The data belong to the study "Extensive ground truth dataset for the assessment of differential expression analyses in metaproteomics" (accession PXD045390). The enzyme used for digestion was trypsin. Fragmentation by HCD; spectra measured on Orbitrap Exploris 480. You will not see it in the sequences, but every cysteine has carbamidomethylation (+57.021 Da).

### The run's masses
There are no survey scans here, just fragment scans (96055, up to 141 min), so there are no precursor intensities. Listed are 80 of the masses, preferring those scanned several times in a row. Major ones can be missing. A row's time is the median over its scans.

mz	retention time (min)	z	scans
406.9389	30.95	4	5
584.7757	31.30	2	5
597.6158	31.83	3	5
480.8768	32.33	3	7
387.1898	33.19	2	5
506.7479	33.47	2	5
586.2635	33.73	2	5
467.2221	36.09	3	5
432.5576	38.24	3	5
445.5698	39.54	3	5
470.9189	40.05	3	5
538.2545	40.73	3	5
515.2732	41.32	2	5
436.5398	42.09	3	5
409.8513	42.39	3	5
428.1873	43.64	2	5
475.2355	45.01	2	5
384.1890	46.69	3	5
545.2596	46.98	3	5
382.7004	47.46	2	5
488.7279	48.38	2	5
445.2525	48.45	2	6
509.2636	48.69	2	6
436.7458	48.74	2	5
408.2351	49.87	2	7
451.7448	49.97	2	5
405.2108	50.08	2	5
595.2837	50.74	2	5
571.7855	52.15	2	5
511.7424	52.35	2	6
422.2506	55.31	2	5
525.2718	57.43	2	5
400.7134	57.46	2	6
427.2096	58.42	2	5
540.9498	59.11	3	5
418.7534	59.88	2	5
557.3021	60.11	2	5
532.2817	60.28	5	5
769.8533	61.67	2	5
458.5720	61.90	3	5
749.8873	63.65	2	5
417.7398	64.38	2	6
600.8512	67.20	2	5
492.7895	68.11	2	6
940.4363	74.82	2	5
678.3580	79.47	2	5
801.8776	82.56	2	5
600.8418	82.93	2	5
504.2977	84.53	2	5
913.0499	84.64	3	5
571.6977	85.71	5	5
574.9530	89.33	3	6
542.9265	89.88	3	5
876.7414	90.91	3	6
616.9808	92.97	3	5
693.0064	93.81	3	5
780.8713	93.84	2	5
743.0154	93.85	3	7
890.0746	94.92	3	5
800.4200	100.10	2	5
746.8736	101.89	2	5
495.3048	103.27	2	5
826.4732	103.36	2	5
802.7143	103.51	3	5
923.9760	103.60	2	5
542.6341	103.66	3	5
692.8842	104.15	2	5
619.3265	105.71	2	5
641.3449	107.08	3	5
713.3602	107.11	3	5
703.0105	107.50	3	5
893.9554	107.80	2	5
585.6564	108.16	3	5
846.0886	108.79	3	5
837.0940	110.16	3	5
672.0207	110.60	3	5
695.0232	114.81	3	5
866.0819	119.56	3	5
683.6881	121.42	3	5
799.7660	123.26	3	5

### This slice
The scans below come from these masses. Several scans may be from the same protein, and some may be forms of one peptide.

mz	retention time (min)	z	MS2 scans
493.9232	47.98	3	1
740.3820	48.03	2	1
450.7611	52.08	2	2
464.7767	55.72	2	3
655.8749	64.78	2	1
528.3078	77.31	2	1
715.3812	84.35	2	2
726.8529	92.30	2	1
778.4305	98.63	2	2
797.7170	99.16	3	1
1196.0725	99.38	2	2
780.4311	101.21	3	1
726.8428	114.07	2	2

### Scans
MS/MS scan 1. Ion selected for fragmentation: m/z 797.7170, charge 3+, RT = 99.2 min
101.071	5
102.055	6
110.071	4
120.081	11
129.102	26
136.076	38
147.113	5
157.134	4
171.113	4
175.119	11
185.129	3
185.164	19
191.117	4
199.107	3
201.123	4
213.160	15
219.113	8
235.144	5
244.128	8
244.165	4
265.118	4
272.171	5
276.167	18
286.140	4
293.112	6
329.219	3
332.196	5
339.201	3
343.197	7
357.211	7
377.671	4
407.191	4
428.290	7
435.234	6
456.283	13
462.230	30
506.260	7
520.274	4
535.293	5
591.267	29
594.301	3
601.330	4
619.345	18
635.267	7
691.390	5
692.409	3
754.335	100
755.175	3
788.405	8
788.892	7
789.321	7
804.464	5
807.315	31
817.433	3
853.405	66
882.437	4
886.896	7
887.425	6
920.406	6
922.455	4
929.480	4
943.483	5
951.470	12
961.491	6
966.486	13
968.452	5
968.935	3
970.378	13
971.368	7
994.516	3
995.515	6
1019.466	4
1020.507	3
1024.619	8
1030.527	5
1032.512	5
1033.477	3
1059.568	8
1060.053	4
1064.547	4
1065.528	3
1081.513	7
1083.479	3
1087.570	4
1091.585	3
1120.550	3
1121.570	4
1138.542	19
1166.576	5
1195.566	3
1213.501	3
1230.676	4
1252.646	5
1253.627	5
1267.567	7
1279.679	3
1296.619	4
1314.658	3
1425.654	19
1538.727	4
Fragment annotation: 754.335 y(6), 853.405 y(7), 136.076 Imm-Y, 462.230 y(4), 591.267 y(5), 1425.654 b(14), 185.164 a(2), 1138.542 y(10), 276.167 y(2), 619.345 b(6), 213.160 b(2), 456.283 b(5), 966.486 y(8), 175.119 y(1), 244.128 internal SGV, 1081.513 y(9), 635.267 internal PTGSYE, 886.896 y(16) 2+, 1267.567 y(11), 357.211 b(4), 293.112 internal YE, 102.055 Imm-E, 961.491 b(10), 943.483 b(10)-H2O, 201.123 internal LS, 407.191 internal SGVY, 1538.727 b(15), 265.118 internal YE-CO, 601.330 b(6)-H2O, 377.671 y(6) 2+, 171.113 internal PT-CO, 286.140 internal GDI, 199.107 internal PT, 329.219 a(4), 339.201 b(4)-H2O, 817.433 b(8)
Sequence: VLSGVYPTGSYEGDIVYEGETR (prob. 99%)
From: ATP-binding component of ABC transporter protein (RL3616, Q1MD72, Rhizobium johnstonii)

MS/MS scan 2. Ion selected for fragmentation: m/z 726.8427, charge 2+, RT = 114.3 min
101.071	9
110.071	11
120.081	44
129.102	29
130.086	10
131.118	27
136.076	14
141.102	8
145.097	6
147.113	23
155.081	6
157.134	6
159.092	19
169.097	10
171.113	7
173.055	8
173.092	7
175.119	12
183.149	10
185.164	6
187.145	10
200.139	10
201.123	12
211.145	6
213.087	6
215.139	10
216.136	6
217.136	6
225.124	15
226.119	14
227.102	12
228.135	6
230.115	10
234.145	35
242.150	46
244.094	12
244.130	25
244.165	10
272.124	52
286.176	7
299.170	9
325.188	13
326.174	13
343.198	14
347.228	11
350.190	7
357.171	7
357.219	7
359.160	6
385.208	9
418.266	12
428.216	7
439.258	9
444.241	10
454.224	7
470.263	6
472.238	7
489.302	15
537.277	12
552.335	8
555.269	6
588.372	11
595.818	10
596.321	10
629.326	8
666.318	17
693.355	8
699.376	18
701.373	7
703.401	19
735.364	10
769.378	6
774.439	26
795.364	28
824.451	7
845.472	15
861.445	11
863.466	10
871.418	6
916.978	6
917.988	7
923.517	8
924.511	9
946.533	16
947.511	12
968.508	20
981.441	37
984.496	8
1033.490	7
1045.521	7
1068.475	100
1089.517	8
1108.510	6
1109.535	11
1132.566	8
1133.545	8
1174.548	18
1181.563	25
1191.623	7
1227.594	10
Fragment annotation: 1068.475 y(8), 272.124 b(3), 120.081 Imm-F, 981.441 y(7), 795.364 y(6), 1181.563 y(9), 244.130 a(3), 159.092 Imm-W, 666.318 y(5), 175.119 y(1), 537.277 y(4), 385.208 b(4), 173.055 b(2), 472.238 b(5), 454.224 b(5)-H2O
Sequence: N[Deamidated]GVISWEETFNR (prob. 98%)
From: ATP-binding component of ABC transporter protein (RL3616, Q1MD72, Rhizobium johnstonii)

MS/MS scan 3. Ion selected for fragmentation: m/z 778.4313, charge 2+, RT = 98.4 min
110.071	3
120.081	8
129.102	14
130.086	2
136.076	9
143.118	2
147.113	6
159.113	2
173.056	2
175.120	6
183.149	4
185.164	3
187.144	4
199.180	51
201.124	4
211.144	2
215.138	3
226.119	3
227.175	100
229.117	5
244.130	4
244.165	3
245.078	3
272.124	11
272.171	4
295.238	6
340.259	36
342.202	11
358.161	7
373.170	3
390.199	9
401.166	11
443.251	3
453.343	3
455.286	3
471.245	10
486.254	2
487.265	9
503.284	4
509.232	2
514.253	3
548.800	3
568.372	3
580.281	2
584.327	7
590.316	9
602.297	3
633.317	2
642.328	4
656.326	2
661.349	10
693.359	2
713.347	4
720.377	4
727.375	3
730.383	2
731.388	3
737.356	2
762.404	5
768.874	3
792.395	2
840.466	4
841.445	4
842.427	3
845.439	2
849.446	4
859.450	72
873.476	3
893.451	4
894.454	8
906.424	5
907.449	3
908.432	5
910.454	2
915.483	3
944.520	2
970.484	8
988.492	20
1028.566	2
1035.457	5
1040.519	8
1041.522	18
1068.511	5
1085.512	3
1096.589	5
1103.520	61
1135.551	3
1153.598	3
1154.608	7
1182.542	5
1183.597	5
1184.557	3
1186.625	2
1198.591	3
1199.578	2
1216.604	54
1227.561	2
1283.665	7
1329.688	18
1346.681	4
Fragment annotation: 227.175 b(2), 859.450 y(8), 1103.520 y(10), 1216.604 y(11), 199.180 a(2), 340.259 b(3), 988.492 y(9), 1329.688 y(12), 129.102 y(1)-H2O, 342.202 internal ILD, 471.245 internal ILDE, 661.349 y(6), 390.199 y(3), 590.316 y(5), 970.484 y(9)-H2O, 358.161 internal LDE, 147.113 y(1), 229.117 internal LD, 762.404 y(7), 503.284 y(4), 841.445 y(8)-H2O, 201.124 internal SL, 455.286 internal LILD, 453.343 b(4), 245.078 internal DE, 1198.591 y(11)-H2O, 1085.512 y(10)-H2O, 568.372 b(5), 373.170 y(3)-NH3, 842.427 y(8)-NH3, 486.254 y(4)-NH3, 1199.578 y(11)-NH3, 130.086 y(1)-NH3
Sequence: LLILDEPTASLNEK (prob. 99%)
From: ATP-binding component of ABC transporter protein (RL3616, Q1MD72, Rhizobium johnstonii)
Probably co-isolated: DGVEIFYKDWGPK (2+, m/z 777.39): 173.056 b(2), 244.165 y(2), 272.124 b(3), 401.166 b(4), 487.265 y(4), 514.253 b(5), 602.297 y(5), 730.383 y(6), 893.451 y(7), 1040.519 y(8), 1153.598 y(9)

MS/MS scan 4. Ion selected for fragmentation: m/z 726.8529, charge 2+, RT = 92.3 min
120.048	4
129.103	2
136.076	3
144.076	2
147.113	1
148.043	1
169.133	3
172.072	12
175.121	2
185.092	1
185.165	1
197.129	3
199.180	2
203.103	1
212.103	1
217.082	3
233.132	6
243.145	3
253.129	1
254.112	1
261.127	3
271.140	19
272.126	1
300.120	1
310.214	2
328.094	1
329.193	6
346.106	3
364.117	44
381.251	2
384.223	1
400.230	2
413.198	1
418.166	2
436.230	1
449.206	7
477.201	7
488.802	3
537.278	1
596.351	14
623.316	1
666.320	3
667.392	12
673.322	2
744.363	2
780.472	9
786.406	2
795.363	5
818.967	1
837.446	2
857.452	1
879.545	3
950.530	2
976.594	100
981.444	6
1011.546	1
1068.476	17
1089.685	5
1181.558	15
Fragment annotation: 271.140 b(3), 1068.476 y(8), 1181.558 y(9), 172.072 b(2), 981.444 y(7), 795.363 y(6), 666.320 y(5), 243.145 a(3), 175.121 y(1), 144.076 a(2), 537.278 y(4), 254.112 b(3)-NH3, 436.230 y(3), 253.129 b(3)-H2O, 384.223 b(4)
Sequence: NGVISWEETFNR with an M+1 precursor (prob. 99%)
From: ATP-binding component of ABC transporter protein (RL3616, Q1MD72, Rhizobium johnstonii)

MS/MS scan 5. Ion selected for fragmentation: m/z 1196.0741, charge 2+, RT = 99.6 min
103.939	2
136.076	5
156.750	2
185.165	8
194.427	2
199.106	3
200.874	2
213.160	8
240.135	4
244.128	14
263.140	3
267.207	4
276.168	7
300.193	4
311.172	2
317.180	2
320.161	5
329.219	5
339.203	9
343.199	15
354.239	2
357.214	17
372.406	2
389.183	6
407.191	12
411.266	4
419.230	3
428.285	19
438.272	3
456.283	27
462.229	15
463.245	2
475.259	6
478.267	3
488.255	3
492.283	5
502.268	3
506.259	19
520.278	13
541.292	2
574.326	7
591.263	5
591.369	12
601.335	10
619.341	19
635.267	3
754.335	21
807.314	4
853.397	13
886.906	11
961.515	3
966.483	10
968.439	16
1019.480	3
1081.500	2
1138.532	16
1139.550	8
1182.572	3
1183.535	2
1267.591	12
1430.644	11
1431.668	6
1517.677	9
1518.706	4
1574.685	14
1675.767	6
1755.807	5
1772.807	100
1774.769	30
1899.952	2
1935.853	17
The same neutral mass as scan 1, at another charge and at about the same time. The peaks in common include that scan's y(5), y(6), y(7), y(8), y(9), y(10), y(11) and y(16) 2+.
Fragment annotation: 1772.807 y(16), 456.283 b(5), 754.335 y(6), 619.341 b(6), 428.285 a(5), 1935.853 y(17), 357.214 b(4), 968.439 y(17) 2+, 1138.532 y(10), 462.229 y(4), 244.128 internal SGV, 1574.685 y(14), 853.397 y(7), 1267.591 y(11), 407.191 internal SGVY, 886.906 y(16) 2+, 1430.644 y(12), 966.483 y(8), 601.335 b(6)-H2O, 339.203 b(4)-H2O, 1517.677 y(13), 185.165 a(2), 213.160 b(2), 276.168 y(2), 1675.767 y(15), 591.263 y(5), 320.161 internal GVY, 329.219 a(4), 136.076 Imm-Y, 300.193 b(3), 635.267 internal PTGSYE, 263.140 internal VY, 438.272 b(5)-H2O, 199.106 internal PT, 961.515 b(10), 1081.500 y(9)
Sequence: VLSGVYPTGSYEGDIVYEGETR (prob. 99%)
From: ATP-binding component of ABC transporter protein (RL3616, Q1MD72, Rhizobium johnstonii)

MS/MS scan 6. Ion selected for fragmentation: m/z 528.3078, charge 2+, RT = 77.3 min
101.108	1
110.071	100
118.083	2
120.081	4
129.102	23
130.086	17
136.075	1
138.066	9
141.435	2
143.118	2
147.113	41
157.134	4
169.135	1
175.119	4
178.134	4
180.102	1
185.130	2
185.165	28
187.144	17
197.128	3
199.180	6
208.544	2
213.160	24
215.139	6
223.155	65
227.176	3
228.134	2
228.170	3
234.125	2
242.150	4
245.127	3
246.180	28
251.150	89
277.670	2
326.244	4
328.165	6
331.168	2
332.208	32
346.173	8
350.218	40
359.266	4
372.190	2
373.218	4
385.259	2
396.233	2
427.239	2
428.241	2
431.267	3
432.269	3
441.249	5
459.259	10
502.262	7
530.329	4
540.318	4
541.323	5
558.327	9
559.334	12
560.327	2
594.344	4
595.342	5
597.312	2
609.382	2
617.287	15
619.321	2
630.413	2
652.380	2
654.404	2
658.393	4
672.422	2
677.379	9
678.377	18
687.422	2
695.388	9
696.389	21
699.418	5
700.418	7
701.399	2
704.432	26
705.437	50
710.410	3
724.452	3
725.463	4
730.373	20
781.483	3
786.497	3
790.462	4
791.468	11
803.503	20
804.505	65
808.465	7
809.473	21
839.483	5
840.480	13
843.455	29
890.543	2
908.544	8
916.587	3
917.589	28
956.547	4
Fragment annotation: 843.455 y(7), 185.165 a(2), 213.160 b(2), 730.373 y(6), 617.287 y(5), 502.262 y(4), 326.244 b(3), 373.218 y(3), 956.547 y(8), 175.119 y(1)
Sequence: VLILDEPTR (prob. 60%); alternatively VLLLDEPTR (prob. 30%)
From: a variant or close relative of ATP-binding component of ABC transporter protein (RL3616, Q1MD72, Rhizobium johnstonii)
Probably co-isolated: HLVPFTIVK (2+, m/z 527.33): 147.113 y(1), 246.180 y(2), 251.150 b(2), 350.218 b(3), 359.266 y(3), 594.344 b(5), 695.388 b(6), 704.432 y(6), 803.503 y(7), 916.587 y(8)

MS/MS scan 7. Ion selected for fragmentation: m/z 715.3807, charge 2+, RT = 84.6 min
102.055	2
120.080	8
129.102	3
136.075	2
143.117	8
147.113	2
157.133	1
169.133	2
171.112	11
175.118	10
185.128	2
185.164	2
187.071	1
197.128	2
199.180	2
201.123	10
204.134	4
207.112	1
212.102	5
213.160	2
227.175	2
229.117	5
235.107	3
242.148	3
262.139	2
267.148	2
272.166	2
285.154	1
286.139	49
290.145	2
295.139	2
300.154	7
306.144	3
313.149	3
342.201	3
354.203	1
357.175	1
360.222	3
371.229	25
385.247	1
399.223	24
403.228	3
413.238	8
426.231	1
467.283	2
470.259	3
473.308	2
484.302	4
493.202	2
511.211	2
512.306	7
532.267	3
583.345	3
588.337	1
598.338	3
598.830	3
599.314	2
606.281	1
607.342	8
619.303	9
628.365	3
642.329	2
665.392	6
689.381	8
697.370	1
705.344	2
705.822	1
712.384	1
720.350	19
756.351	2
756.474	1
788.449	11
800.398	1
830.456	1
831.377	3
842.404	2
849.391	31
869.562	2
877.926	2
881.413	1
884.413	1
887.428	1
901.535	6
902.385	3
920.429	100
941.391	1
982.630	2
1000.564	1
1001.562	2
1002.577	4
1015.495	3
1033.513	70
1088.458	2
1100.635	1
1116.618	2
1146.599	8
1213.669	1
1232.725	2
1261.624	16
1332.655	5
Fragment annotation: 286.139 a(3), 788.449 y(8), 689.381 y(7), 607.342 y(12) 2+, 901.535 y(9), 1002.577 y(10), 204.134 y(2), 598.338 y(12)-H2O 2+, 598.830 y(12)-NH3 2+, 360.222 y(4), 129.102 y(1)-H2O, 1116.618 y(11), 511.211 b(5)-H2O, 147.113 y(1), 473.308 y(5), 102.055 a(1), 1213.669 y(12), 588.337 y(6)
Sequence: ESPNTLVTDIGVGK (prob. 99%)
From: ATP-binding component of ABC transporter protein (RL3616, Q1MD72, Rhizobium johnstonii)
Probably co-isolated: VADIIAETSEIDR (2+, m/z 716.37): 171.112 b(2), 175.118 y(1), 290.145 y(2), 399.223 b(4), 403.228 y(3), 512.306 b(5), 532.267 y(4), 583.345 b(6), 619.303 y(5), 712.384 b(7), 720.350 y(6), 849.391 y(7), 920.429 y(8), 1033.513 y(9), 1146.599 y(10), 1261.624 y(11), 1332.655 y(12)

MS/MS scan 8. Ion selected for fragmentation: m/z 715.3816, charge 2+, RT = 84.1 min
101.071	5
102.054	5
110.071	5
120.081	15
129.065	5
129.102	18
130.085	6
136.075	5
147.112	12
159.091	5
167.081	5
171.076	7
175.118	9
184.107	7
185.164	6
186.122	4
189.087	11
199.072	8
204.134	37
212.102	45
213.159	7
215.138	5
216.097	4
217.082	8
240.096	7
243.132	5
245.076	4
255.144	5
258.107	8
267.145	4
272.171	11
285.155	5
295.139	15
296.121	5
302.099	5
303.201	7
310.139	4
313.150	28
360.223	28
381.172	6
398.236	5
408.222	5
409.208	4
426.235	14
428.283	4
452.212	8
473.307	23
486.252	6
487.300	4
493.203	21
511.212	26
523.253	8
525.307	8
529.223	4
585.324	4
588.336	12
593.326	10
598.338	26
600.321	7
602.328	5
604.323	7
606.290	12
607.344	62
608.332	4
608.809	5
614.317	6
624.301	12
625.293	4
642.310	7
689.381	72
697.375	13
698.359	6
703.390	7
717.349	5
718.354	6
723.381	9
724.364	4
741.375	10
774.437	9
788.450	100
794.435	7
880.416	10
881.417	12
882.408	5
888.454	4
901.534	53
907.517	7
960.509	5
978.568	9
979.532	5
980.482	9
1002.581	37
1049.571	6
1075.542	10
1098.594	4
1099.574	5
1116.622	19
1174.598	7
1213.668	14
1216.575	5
Same precursor as scan 7 and at about the same time. Recurring here: scan 7's y(6), y(7), y(8), y(9), y(10), y(11), y(12) and y(12) 2+.
Fragment annotation: 788.450 y(8), 689.381 y(7), 607.344 y(12) 2+, 901.534 y(9), 212.102 internal PN, 1002.581 y(10), 204.134 y(2), 313.150 internal PNT, 360.223 y(4), 511.212 b(5)-H2O, 598.338 y(12)-H2O 2+, 473.307 y(5), 1116.622 y(11), 129.102 y(1)-H2O, 295.139 internal PNT-H2O, 1213.668 y(12), 426.235 internal PNTL, 624.301 b(6)-H2O, 588.336 y(6), 147.112 y(1), 189.087 a(2), 741.375 b(7), 199.072 b(2)-H2O, 217.082 b(2), 213.159 internal LV, 303.201 y(3), 184.107 internal PN-CO, 642.310 b(6), 185.164 internal LV-CO, 614.317 a(6), 130.085 y(1)-NH3, 215.138 internal TL, 102.054 a(1), 296.121 b(3)-H2O, 216.097 internal NT, 186.122 y(2)-H2O, 529.223 b(5)
Sequence: ESPNTLVTDIGVGK (prob. 99%)
From: ATP-binding component of ABC transporter protein (RL3616, Q1MD72, Rhizobium johnstonii)
Probably co-isolated: EDGFVYDDGVVGR (2+, m/z 714.32): 175.118 y(1), 245.076 b(2), 302.099 b(3), 487.300 y(5), 602.328 y(6), 717.349 y(7), 880.416 y(8)

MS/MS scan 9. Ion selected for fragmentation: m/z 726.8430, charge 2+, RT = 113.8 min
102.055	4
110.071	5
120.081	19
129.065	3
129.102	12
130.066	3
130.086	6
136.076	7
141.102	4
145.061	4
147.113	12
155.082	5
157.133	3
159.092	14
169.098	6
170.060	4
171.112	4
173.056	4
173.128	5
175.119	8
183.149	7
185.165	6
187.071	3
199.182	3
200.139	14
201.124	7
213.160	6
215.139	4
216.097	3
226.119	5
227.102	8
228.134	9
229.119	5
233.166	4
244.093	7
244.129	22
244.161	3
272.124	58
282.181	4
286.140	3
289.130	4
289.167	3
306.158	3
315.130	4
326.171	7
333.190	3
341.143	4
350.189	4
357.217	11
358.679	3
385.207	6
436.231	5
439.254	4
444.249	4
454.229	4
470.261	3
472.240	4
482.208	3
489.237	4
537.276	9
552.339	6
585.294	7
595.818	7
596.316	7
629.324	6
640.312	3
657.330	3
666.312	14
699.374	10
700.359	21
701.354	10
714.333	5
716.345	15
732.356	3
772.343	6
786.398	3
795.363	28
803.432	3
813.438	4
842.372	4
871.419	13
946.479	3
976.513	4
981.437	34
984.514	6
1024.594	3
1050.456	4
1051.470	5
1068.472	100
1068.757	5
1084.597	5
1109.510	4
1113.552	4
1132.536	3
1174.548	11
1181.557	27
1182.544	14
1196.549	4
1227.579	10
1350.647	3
The same precursor as scan 2 and at about the same time. The peaks in common include scan 2's b(5), y(1), y(4), y(5), y(6), y(7), y(8) and y(9).
Fragment annotation: 1068.472 y(8), 272.124 b(3), 981.437 y(7), 795.363 y(6), 1181.557 y(9), 244.129 a(3), 120.081 Imm-F, 666.312 y(5), 159.092 Imm-W, 537.276 y(4), 175.119 y(1), 201.124 internal IS, 185.165 internal VI-CO, 385.207 b(4), 213.160 internal VI, 436.231 y(3), 173.128 internal IS-CO, 1050.456 y(8)-H2O, 145.061 a(2), 173.056 b(2), 454.229 b(5)-H2O, 102.055 Imm-E, 472.240 b(5), 640.312 b(6)-H2O
Sequence: N[Deamidated]GVISWEETFNR (prob. 98%)
From: ATP-binding component of ABC transporter protein (RL3616, Q1MD72, Rhizobium johnstonii)

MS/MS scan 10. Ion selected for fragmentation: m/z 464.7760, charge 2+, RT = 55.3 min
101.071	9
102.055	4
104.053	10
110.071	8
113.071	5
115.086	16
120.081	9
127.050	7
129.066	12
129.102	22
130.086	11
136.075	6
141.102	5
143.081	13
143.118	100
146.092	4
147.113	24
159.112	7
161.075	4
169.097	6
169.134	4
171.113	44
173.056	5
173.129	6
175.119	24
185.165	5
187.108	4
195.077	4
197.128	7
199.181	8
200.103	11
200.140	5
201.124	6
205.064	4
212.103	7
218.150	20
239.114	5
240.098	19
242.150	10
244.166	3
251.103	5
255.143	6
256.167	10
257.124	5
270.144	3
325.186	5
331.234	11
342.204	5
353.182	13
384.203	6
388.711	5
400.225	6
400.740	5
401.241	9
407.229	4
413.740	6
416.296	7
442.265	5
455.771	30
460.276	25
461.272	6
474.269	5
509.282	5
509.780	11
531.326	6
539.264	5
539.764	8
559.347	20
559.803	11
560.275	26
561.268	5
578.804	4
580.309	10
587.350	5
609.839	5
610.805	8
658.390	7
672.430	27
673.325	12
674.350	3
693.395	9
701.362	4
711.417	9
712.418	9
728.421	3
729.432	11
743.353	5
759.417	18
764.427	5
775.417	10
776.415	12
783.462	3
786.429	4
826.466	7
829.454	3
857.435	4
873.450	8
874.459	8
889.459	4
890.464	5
Fragment annotation: 455.771 precursor-H2O 2+, 672.430 y(6), 460.276 y(4), 147.113 y(1), 129.102 y(1)-H2O, 218.150 y(2), 559.347 y(5), 240.098 b(2)-NH3, 353.182 b(3)-NH3, 130.086 y(1)-NH3, 331.234 y(3), 580.309 b(5)-H2O, 101.071 a(1), 693.395 b(6)-H2O, 201.124 y(2)-NH3, 764.427 b(7)-H2O, 257.124 b(2), 239.114 b(2)-H2O, 342.204 internal LVE, 200.140 y(2)-H2O, 442.265 y(4)-H2O, 102.055 Imm-E, 783.462 y(7)-NH3
Sequence: QQLVEIAK (prob. 99%)
From: ATP-binding component of ABC transporter protein (RL3616, Q1MD72, Rhizobium johnstonii) (or a close relative)
Probably co-isolated: AVAAGMNPM[Oxidation]DLKR (3+, m/z 463.90): 171.113 b(2), 175.119 y(1), 242.150 b(3), 416.296 y(3), 531.326 y(4), 775.417 y(6), 889.459 y(7)

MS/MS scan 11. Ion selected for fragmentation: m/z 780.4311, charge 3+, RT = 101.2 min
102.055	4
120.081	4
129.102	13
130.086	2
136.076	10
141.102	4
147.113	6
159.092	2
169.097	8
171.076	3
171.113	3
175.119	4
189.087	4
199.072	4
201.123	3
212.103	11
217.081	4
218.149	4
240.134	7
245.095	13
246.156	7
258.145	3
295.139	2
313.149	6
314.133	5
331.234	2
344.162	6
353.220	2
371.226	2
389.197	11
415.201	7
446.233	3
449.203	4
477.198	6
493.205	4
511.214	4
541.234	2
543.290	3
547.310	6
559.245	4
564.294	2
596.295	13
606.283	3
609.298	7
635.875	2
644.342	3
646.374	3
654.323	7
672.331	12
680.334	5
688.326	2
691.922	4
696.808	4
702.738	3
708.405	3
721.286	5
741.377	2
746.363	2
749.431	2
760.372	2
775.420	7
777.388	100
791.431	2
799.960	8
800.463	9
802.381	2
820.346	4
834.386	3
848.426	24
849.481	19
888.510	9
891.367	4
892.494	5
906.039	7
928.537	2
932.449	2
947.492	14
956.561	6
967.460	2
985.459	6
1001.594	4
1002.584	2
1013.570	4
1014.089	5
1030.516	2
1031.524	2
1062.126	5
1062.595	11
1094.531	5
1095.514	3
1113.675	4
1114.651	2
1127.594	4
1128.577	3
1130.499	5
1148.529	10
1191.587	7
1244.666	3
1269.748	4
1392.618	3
Against scan 8, the neutral mass is about 909.52 Da heavier. Shared peaks include that scan's b(2), b(7) and y(1). Moved by the same mass, divided by the ion's charge: scan 8's y(2) to 1113.675 (y(10) here), y(4) to 1269.748 (y(12) here), y(12) 2+ to 1062.126 (y(20) 2+ here).
Fragment annotation: 849.481 y(16) 2+, 129.102 y(1)-H2O, 800.463 y(15) 2+ isotope, 799.960 y(15) 2+, 906.039 y(17) 2+, 956.561 y(18) 2+, 147.113 y(1), 314.133 b(3), 1062.126 y(20) 2+, 217.081 b(2), 1113.675 y(10), 102.055 a(1), 691.922 y(13) 2+, 218.149 y(2), 1013.570 y(19) 2+, 189.087 a(2), 511.214 b(5)-H2O, 1269.748 y(12), 199.072 b(2)-H2O, 201.123 y(2)-NH3, 708.405 y(20) 3+, 749.431 y(14) 2+, 130.086 y(1)-NH3, 741.377 b(7), 791.431 y(15)-NH3 2+, 331.234 y(3), 928.537 y(8)
Sequence: ESPNTLVTDIGVGKQQLVEIAK (prob. 99%)
From: ATP-binding component of ABC transporter protein (RL3616, Q1MD72, Rhizobium johnstonii)
Probably co-isolated: EKWDLPTDYPM[Oxidation]VAPAYAEAR (3+, m/z 780.37): 175.119 y(1), 246.156 y(2), 258.145 b(2), 446.233 y(4), 609.298 y(5), 672.331 b(5), 680.334 y(6), 777.388 y(7), 848.426 y(8), 947.492 y(9), 985.459 b(8), 1094.531 y(10), 1148.529 b(9), 1191.587 y(11), 1392.618 b(11)

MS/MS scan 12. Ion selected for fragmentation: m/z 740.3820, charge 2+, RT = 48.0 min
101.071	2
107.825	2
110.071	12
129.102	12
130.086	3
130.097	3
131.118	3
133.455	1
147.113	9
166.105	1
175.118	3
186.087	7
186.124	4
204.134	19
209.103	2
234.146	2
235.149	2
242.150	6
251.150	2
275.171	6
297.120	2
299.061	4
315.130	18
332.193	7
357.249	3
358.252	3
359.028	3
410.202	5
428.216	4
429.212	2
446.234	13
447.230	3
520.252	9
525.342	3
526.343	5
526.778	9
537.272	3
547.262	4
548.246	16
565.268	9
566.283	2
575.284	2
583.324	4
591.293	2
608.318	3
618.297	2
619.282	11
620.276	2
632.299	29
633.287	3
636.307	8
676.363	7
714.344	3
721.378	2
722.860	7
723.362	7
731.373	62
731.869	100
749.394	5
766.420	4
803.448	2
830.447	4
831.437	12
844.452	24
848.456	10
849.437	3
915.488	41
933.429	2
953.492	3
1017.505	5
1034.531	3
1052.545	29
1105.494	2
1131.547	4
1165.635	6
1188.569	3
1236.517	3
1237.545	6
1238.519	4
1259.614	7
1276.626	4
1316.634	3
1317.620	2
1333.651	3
Fragment annotation: 731.869 precursor-NH3 2+, 731.373 y(8), 915.488 y(10), 1052.545 y(11), 632.299 y(7), 844.452 y(9), 204.134 y(2), 315.130 b(3), 548.246 b(5)-NH3, 446.234 y(5), 129.102 y(1)-H2O, 110.071 Imm-H, 831.437 b(8)-NH3, 619.282 b(6)-NH3, 848.456 b(8), 147.113 y(1), 565.268 b(5), 526.778 y(11) 2+, 636.307 b(6), 676.363 y(14) 2+, 186.087 b(2), 332.193 y(4), 1259.614 b(13)-NH3, 275.171 y(3), 1165.635 y(12), 749.394 b(7), 1017.505 b(10)-NH3, 410.202 b(4)-H2O, 428.216 b(4), 186.124 y(2)-H2O, 547.262 b(5)-H2O, 830.447 b(8)-H2O, 1276.626 b(13), 1131.547 b(11)-NH3, 583.324 y(12) 2+, 1034.531 b(10), 714.344 y(8)-NH3, 608.318 a(6), 130.086 y(1)-NH3, 1316.634 b(14)-NH3, 1188.569 b(12)-NH3, 1333.651 b(14), 429.212 y(5)-NH3, 575.284 y(6), 618.297 b(6)-H2O, 566.283 b(11)-NH3 2+, 251.150 internal IH, 209.103 internal HA, 101.071 a(1), 297.120 b(3)-H2O
Sequence: QGEIHALVGENGAGK (prob. 99%)
From: ATP-binding component of ABC transporter protein (RL3616, Q1MD72, Rhizobium johnstonii)

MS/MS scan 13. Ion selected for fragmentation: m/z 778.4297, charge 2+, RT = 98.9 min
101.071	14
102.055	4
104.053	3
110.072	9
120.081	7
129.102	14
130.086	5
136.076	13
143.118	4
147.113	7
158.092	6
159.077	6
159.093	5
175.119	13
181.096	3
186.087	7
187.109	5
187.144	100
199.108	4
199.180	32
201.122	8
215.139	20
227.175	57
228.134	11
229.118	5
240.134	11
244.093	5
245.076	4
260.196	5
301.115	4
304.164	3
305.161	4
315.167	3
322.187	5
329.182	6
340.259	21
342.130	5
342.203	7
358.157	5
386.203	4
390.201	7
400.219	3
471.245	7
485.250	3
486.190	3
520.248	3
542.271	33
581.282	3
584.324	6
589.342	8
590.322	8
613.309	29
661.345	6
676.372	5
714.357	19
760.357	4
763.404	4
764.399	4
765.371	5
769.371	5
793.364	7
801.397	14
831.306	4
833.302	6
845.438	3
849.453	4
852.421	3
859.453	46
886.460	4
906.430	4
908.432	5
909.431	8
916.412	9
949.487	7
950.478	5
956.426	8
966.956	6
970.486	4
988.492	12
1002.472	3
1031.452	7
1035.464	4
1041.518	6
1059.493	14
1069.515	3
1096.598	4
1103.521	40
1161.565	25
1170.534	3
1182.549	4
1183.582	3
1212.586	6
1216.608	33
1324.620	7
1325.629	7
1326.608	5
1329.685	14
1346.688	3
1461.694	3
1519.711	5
Same precursor as scan 3 and at about the same time. The peaks in common include that scan's y(3), y(5), y(6), y(8), y(9), y(10), y(11) and y(12).
Fragment annotation: 227.175 b(2), 859.453 y(8), 1103.521 y(10), 1216.608 y(11), 199.180 a(2), 340.259 b(3), 1329.685 y(12), 129.102 y(1)-H2O, 988.492 y(9), 590.322 y(5), 147.113 y(1), 342.203 internal ILD, 471.245 internal ILDE, 390.201 y(3), 661.345 y(6), 342.130 internal DEP, 130.086 y(1)-NH3, 102.055 Imm-E, 386.203 internal ASLN, 970.486 y(9)-H2O, 315.167 internal SLN
Sequence: LLILDEPTASLNEK (prob. 99%)
From: ATP-binding component of ABC transporter protein (RL3616, Q1MD72, Rhizobium johnstonii)
Probably co-isolated: TLNANDALGHYPDWSSPTMLK (3+, m/z 777.71): 215.139 b(2), 260.196 y(2), 329.182 b(3), 400.219 b(4), 676.372 y(6), 763.404 y(7), 949.487 y(8), 1161.565 y(10), 1324.620 y(11)

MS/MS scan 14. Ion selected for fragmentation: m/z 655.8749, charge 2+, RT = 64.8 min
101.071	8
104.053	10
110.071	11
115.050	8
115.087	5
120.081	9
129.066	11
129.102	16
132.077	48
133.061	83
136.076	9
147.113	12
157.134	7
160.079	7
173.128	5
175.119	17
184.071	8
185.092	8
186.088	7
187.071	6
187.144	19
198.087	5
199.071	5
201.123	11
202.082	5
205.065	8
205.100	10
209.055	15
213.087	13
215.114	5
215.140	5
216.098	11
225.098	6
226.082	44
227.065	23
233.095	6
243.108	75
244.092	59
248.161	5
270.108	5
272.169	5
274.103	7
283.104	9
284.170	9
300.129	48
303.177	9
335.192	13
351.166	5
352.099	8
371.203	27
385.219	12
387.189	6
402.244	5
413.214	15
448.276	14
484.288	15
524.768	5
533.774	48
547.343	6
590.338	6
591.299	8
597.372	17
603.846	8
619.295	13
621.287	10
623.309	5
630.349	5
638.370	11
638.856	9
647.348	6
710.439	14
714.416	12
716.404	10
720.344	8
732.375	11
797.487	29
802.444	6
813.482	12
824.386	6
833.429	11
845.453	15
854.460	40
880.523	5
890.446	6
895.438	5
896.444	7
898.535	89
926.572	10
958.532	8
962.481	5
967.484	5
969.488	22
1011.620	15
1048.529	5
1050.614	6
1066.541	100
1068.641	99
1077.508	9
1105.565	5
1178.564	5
Fragment annotation: 1068.641 y(10), 898.535 y(8), 243.108 b(2), 300.129 b(3), 226.082 b(2)-NH3, 797.487 y(7), 371.203 y(3), 597.372 y(5), 129.102 y(1)-H2O, 1011.620 y(9), 484.288 y(4), 413.214 b(4), 385.219 a(4), 147.113 y(1), 110.071 Imm-H, 283.104 b(3)-NH3, 284.170 y(2), 101.071 Imm-Q, 590.338 y(11)-NH3 2+, 225.098 b(2)-H2O, 880.523 y(8)-H2O, 215.114 a(2)
Sequence: NQGITSIIISHK (prob. 99%)
From: ATP-binding component of ABC transporter protein (RL3616, Q1MD72, Rhizobium johnstonii)
Probably co-isolated: DQPDGSYVLSTK (2+, m/z 655.32): 244.092 b(2), 248.161 y(2), 335.192 y(3), 448.276 y(4), 547.343 y(5), 854.460 y(8), 969.488 y(9), 1066.541 y(10)

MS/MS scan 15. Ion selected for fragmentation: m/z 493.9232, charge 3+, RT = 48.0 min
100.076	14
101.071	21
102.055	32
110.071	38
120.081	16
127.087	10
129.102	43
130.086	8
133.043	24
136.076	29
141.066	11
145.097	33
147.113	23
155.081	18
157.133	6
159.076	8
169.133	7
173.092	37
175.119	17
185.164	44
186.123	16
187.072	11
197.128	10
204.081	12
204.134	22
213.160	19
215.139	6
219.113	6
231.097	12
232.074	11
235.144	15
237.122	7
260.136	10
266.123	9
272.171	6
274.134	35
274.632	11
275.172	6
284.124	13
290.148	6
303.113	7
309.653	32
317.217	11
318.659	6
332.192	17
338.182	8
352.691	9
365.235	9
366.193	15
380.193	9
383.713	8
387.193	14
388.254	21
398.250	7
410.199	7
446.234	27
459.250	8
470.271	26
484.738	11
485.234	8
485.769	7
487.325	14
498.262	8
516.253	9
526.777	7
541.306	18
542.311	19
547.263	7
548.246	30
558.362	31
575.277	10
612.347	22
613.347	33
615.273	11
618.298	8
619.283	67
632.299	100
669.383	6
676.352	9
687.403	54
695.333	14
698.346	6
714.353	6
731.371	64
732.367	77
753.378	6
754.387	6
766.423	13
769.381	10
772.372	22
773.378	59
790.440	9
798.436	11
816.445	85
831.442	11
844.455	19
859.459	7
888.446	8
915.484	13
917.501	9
The same neutral mass as scan 12, in a different charge state and at about the same time. Shared peaks include scan 12's y(5), y(6), y(7), y(8), y(9), y(10), y(11) 2+ and y(14) 2+.
Fragment annotation: 632.299 y(7), 732.367 b(7)-NH3, 619.283 b(6)-NH3, 731.371 y(8), 129.102 y(1)-H2O, 110.071 Imm-H, 274.134 b(5)-H2O 2+, 102.055 Imm-E, 309.653 b(6)-H2O 2+, 548.246 b(5)-NH3, 446.234 y(5), 147.113 y(1), 204.134 y(2), 101.071 a(1), 844.455 y(9), 332.192 y(4), 186.123 y(2)-H2O, 915.484 y(10), 615.273 y(7)-NH3, 831.442 b(8)-NH3, 575.277 y(6), 380.193 internal EIH, 676.352 y(14) 2+, 130.086 y(1)-NH3, 618.298 b(6)-H2O, 410.199 b(4)-H2O, 547.263 b(5)-H2O, 526.777 y(11) 2+, 275.172 y(3), 318.659 b(6) 2+
Sequence: QGEIHALVGENGAGK (prob. 99%)
From: ATP-binding component of ABC transporter protein (RL3616, Q1MD72, Rhizobium johnstonii)
Probably co-isolated: VLCAAPTPR (2+, m/z 492.77): 175.119 y(1), 213.160 b(2), 272.171 y(2), 470.271 y(4), 541.306 y(5), 612.347 y(6), 772.372 y(7)

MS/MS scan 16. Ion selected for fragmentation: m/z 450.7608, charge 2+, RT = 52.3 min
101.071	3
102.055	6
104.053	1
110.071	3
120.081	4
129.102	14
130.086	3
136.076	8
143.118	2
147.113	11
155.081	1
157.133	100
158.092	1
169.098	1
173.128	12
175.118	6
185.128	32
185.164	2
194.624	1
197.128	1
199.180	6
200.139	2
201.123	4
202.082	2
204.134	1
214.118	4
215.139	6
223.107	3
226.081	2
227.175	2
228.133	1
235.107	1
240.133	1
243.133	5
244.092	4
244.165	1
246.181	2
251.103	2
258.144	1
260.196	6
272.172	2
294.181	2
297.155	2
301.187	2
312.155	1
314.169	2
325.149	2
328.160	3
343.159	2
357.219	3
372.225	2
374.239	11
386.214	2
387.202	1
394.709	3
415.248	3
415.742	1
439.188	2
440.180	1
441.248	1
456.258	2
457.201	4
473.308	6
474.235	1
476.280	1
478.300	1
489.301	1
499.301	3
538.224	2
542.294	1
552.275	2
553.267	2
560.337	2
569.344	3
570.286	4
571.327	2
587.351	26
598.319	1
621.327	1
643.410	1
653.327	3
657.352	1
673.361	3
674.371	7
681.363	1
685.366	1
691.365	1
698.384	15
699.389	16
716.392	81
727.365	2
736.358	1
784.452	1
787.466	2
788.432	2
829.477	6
Fragment annotation: 157.133 a(2), 716.392 y(6), 185.128 b(2), 587.351 y(5), 698.384 y(6)-H2O, 129.102 y(1)-H2O, 147.113 y(1), 374.239 y(3), 260.196 y(2), 215.139 internal LE-CO, 473.308 y(4), 829.477 y(7), 102.055 Imm-E, 243.133 internal LE, 214.118 internal NV, 244.092 internal EN, 457.201 internal ENVN, 130.086 y(1)-NH3, 328.160 internal NVN, 294.181 y(5) 2+, 325.149 internal ENV-H2O, 200.139 internal NL-CO, 343.159 internal ENV, 314.169 b(3), 226.081 internal EN-H2O, 441.248 internal NVNL, 228.133 internal NL
Sequence: ALENVNLK (prob. 99%)
From: ATP-binding component of ABC transporter protein (RL3616, Q1MD72, Rhizobium johnstonii)

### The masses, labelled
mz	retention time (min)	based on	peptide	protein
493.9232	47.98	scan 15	QGEIHALVGENGAGK	ATP-binding component of ABC transporter protein (Q1MD72)
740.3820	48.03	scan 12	QGEIHALVGENGAGK	ATP-binding component of ABC transporter protein (Q1MD72)
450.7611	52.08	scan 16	ALENVNLK	ATP-binding component of ABC transporter protein (Q1MD72)
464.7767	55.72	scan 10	QQLVEIAK	ATP-binding component of ABC transporter protein (Q1MD72) (or a close relative)
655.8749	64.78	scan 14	NQGITSIIISHK	ATP-binding component of ABC transporter protein (Q1MD72)
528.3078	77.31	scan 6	VLILDEPTR (I or L uncertain)	a variant or close relative of ATP-binding component of ABC transporter protein (Q1MD72)
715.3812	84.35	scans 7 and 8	ESPNTLVTDIGVGK	ATP-binding component of ABC transporter protein (Q1MD72)
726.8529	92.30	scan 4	NGVISWEETFNR with an M+1 precursor	ATP-binding component of ABC transporter protein (Q1MD72)
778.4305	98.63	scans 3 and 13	LLILDEPTASLNEK	ATP-binding component of ABC transporter protein (Q1MD72)
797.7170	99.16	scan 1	VLSGVYPTGSYEGDIVYEGETR	ATP-binding component of ABC transporter protein (Q1MD72)
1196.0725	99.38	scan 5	VLSGVYPTGSYEGDIVYEGETR	ATP-binding component of ABC transporter protein (Q1MD72)
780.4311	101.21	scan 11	ESPNTLVTDIGVGKQQLVEIAK	ATP-binding component of ABC transporter protein (Q1MD72)
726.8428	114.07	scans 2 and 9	N[Deamidated]GVISWEETFNR	ATP-binding component of ABC transporter protein (Q1MD72)

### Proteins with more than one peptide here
- Scans 1, 2, 3, 4, 5, 6, 7, 8, 9, 10, 11, 12, 13, 14, 15 and 16: 10 peptides of ATP-binding component of ABC transporter protein (RL3616, Q1MD72, Rhizobium johnstonii) or of its close relatives.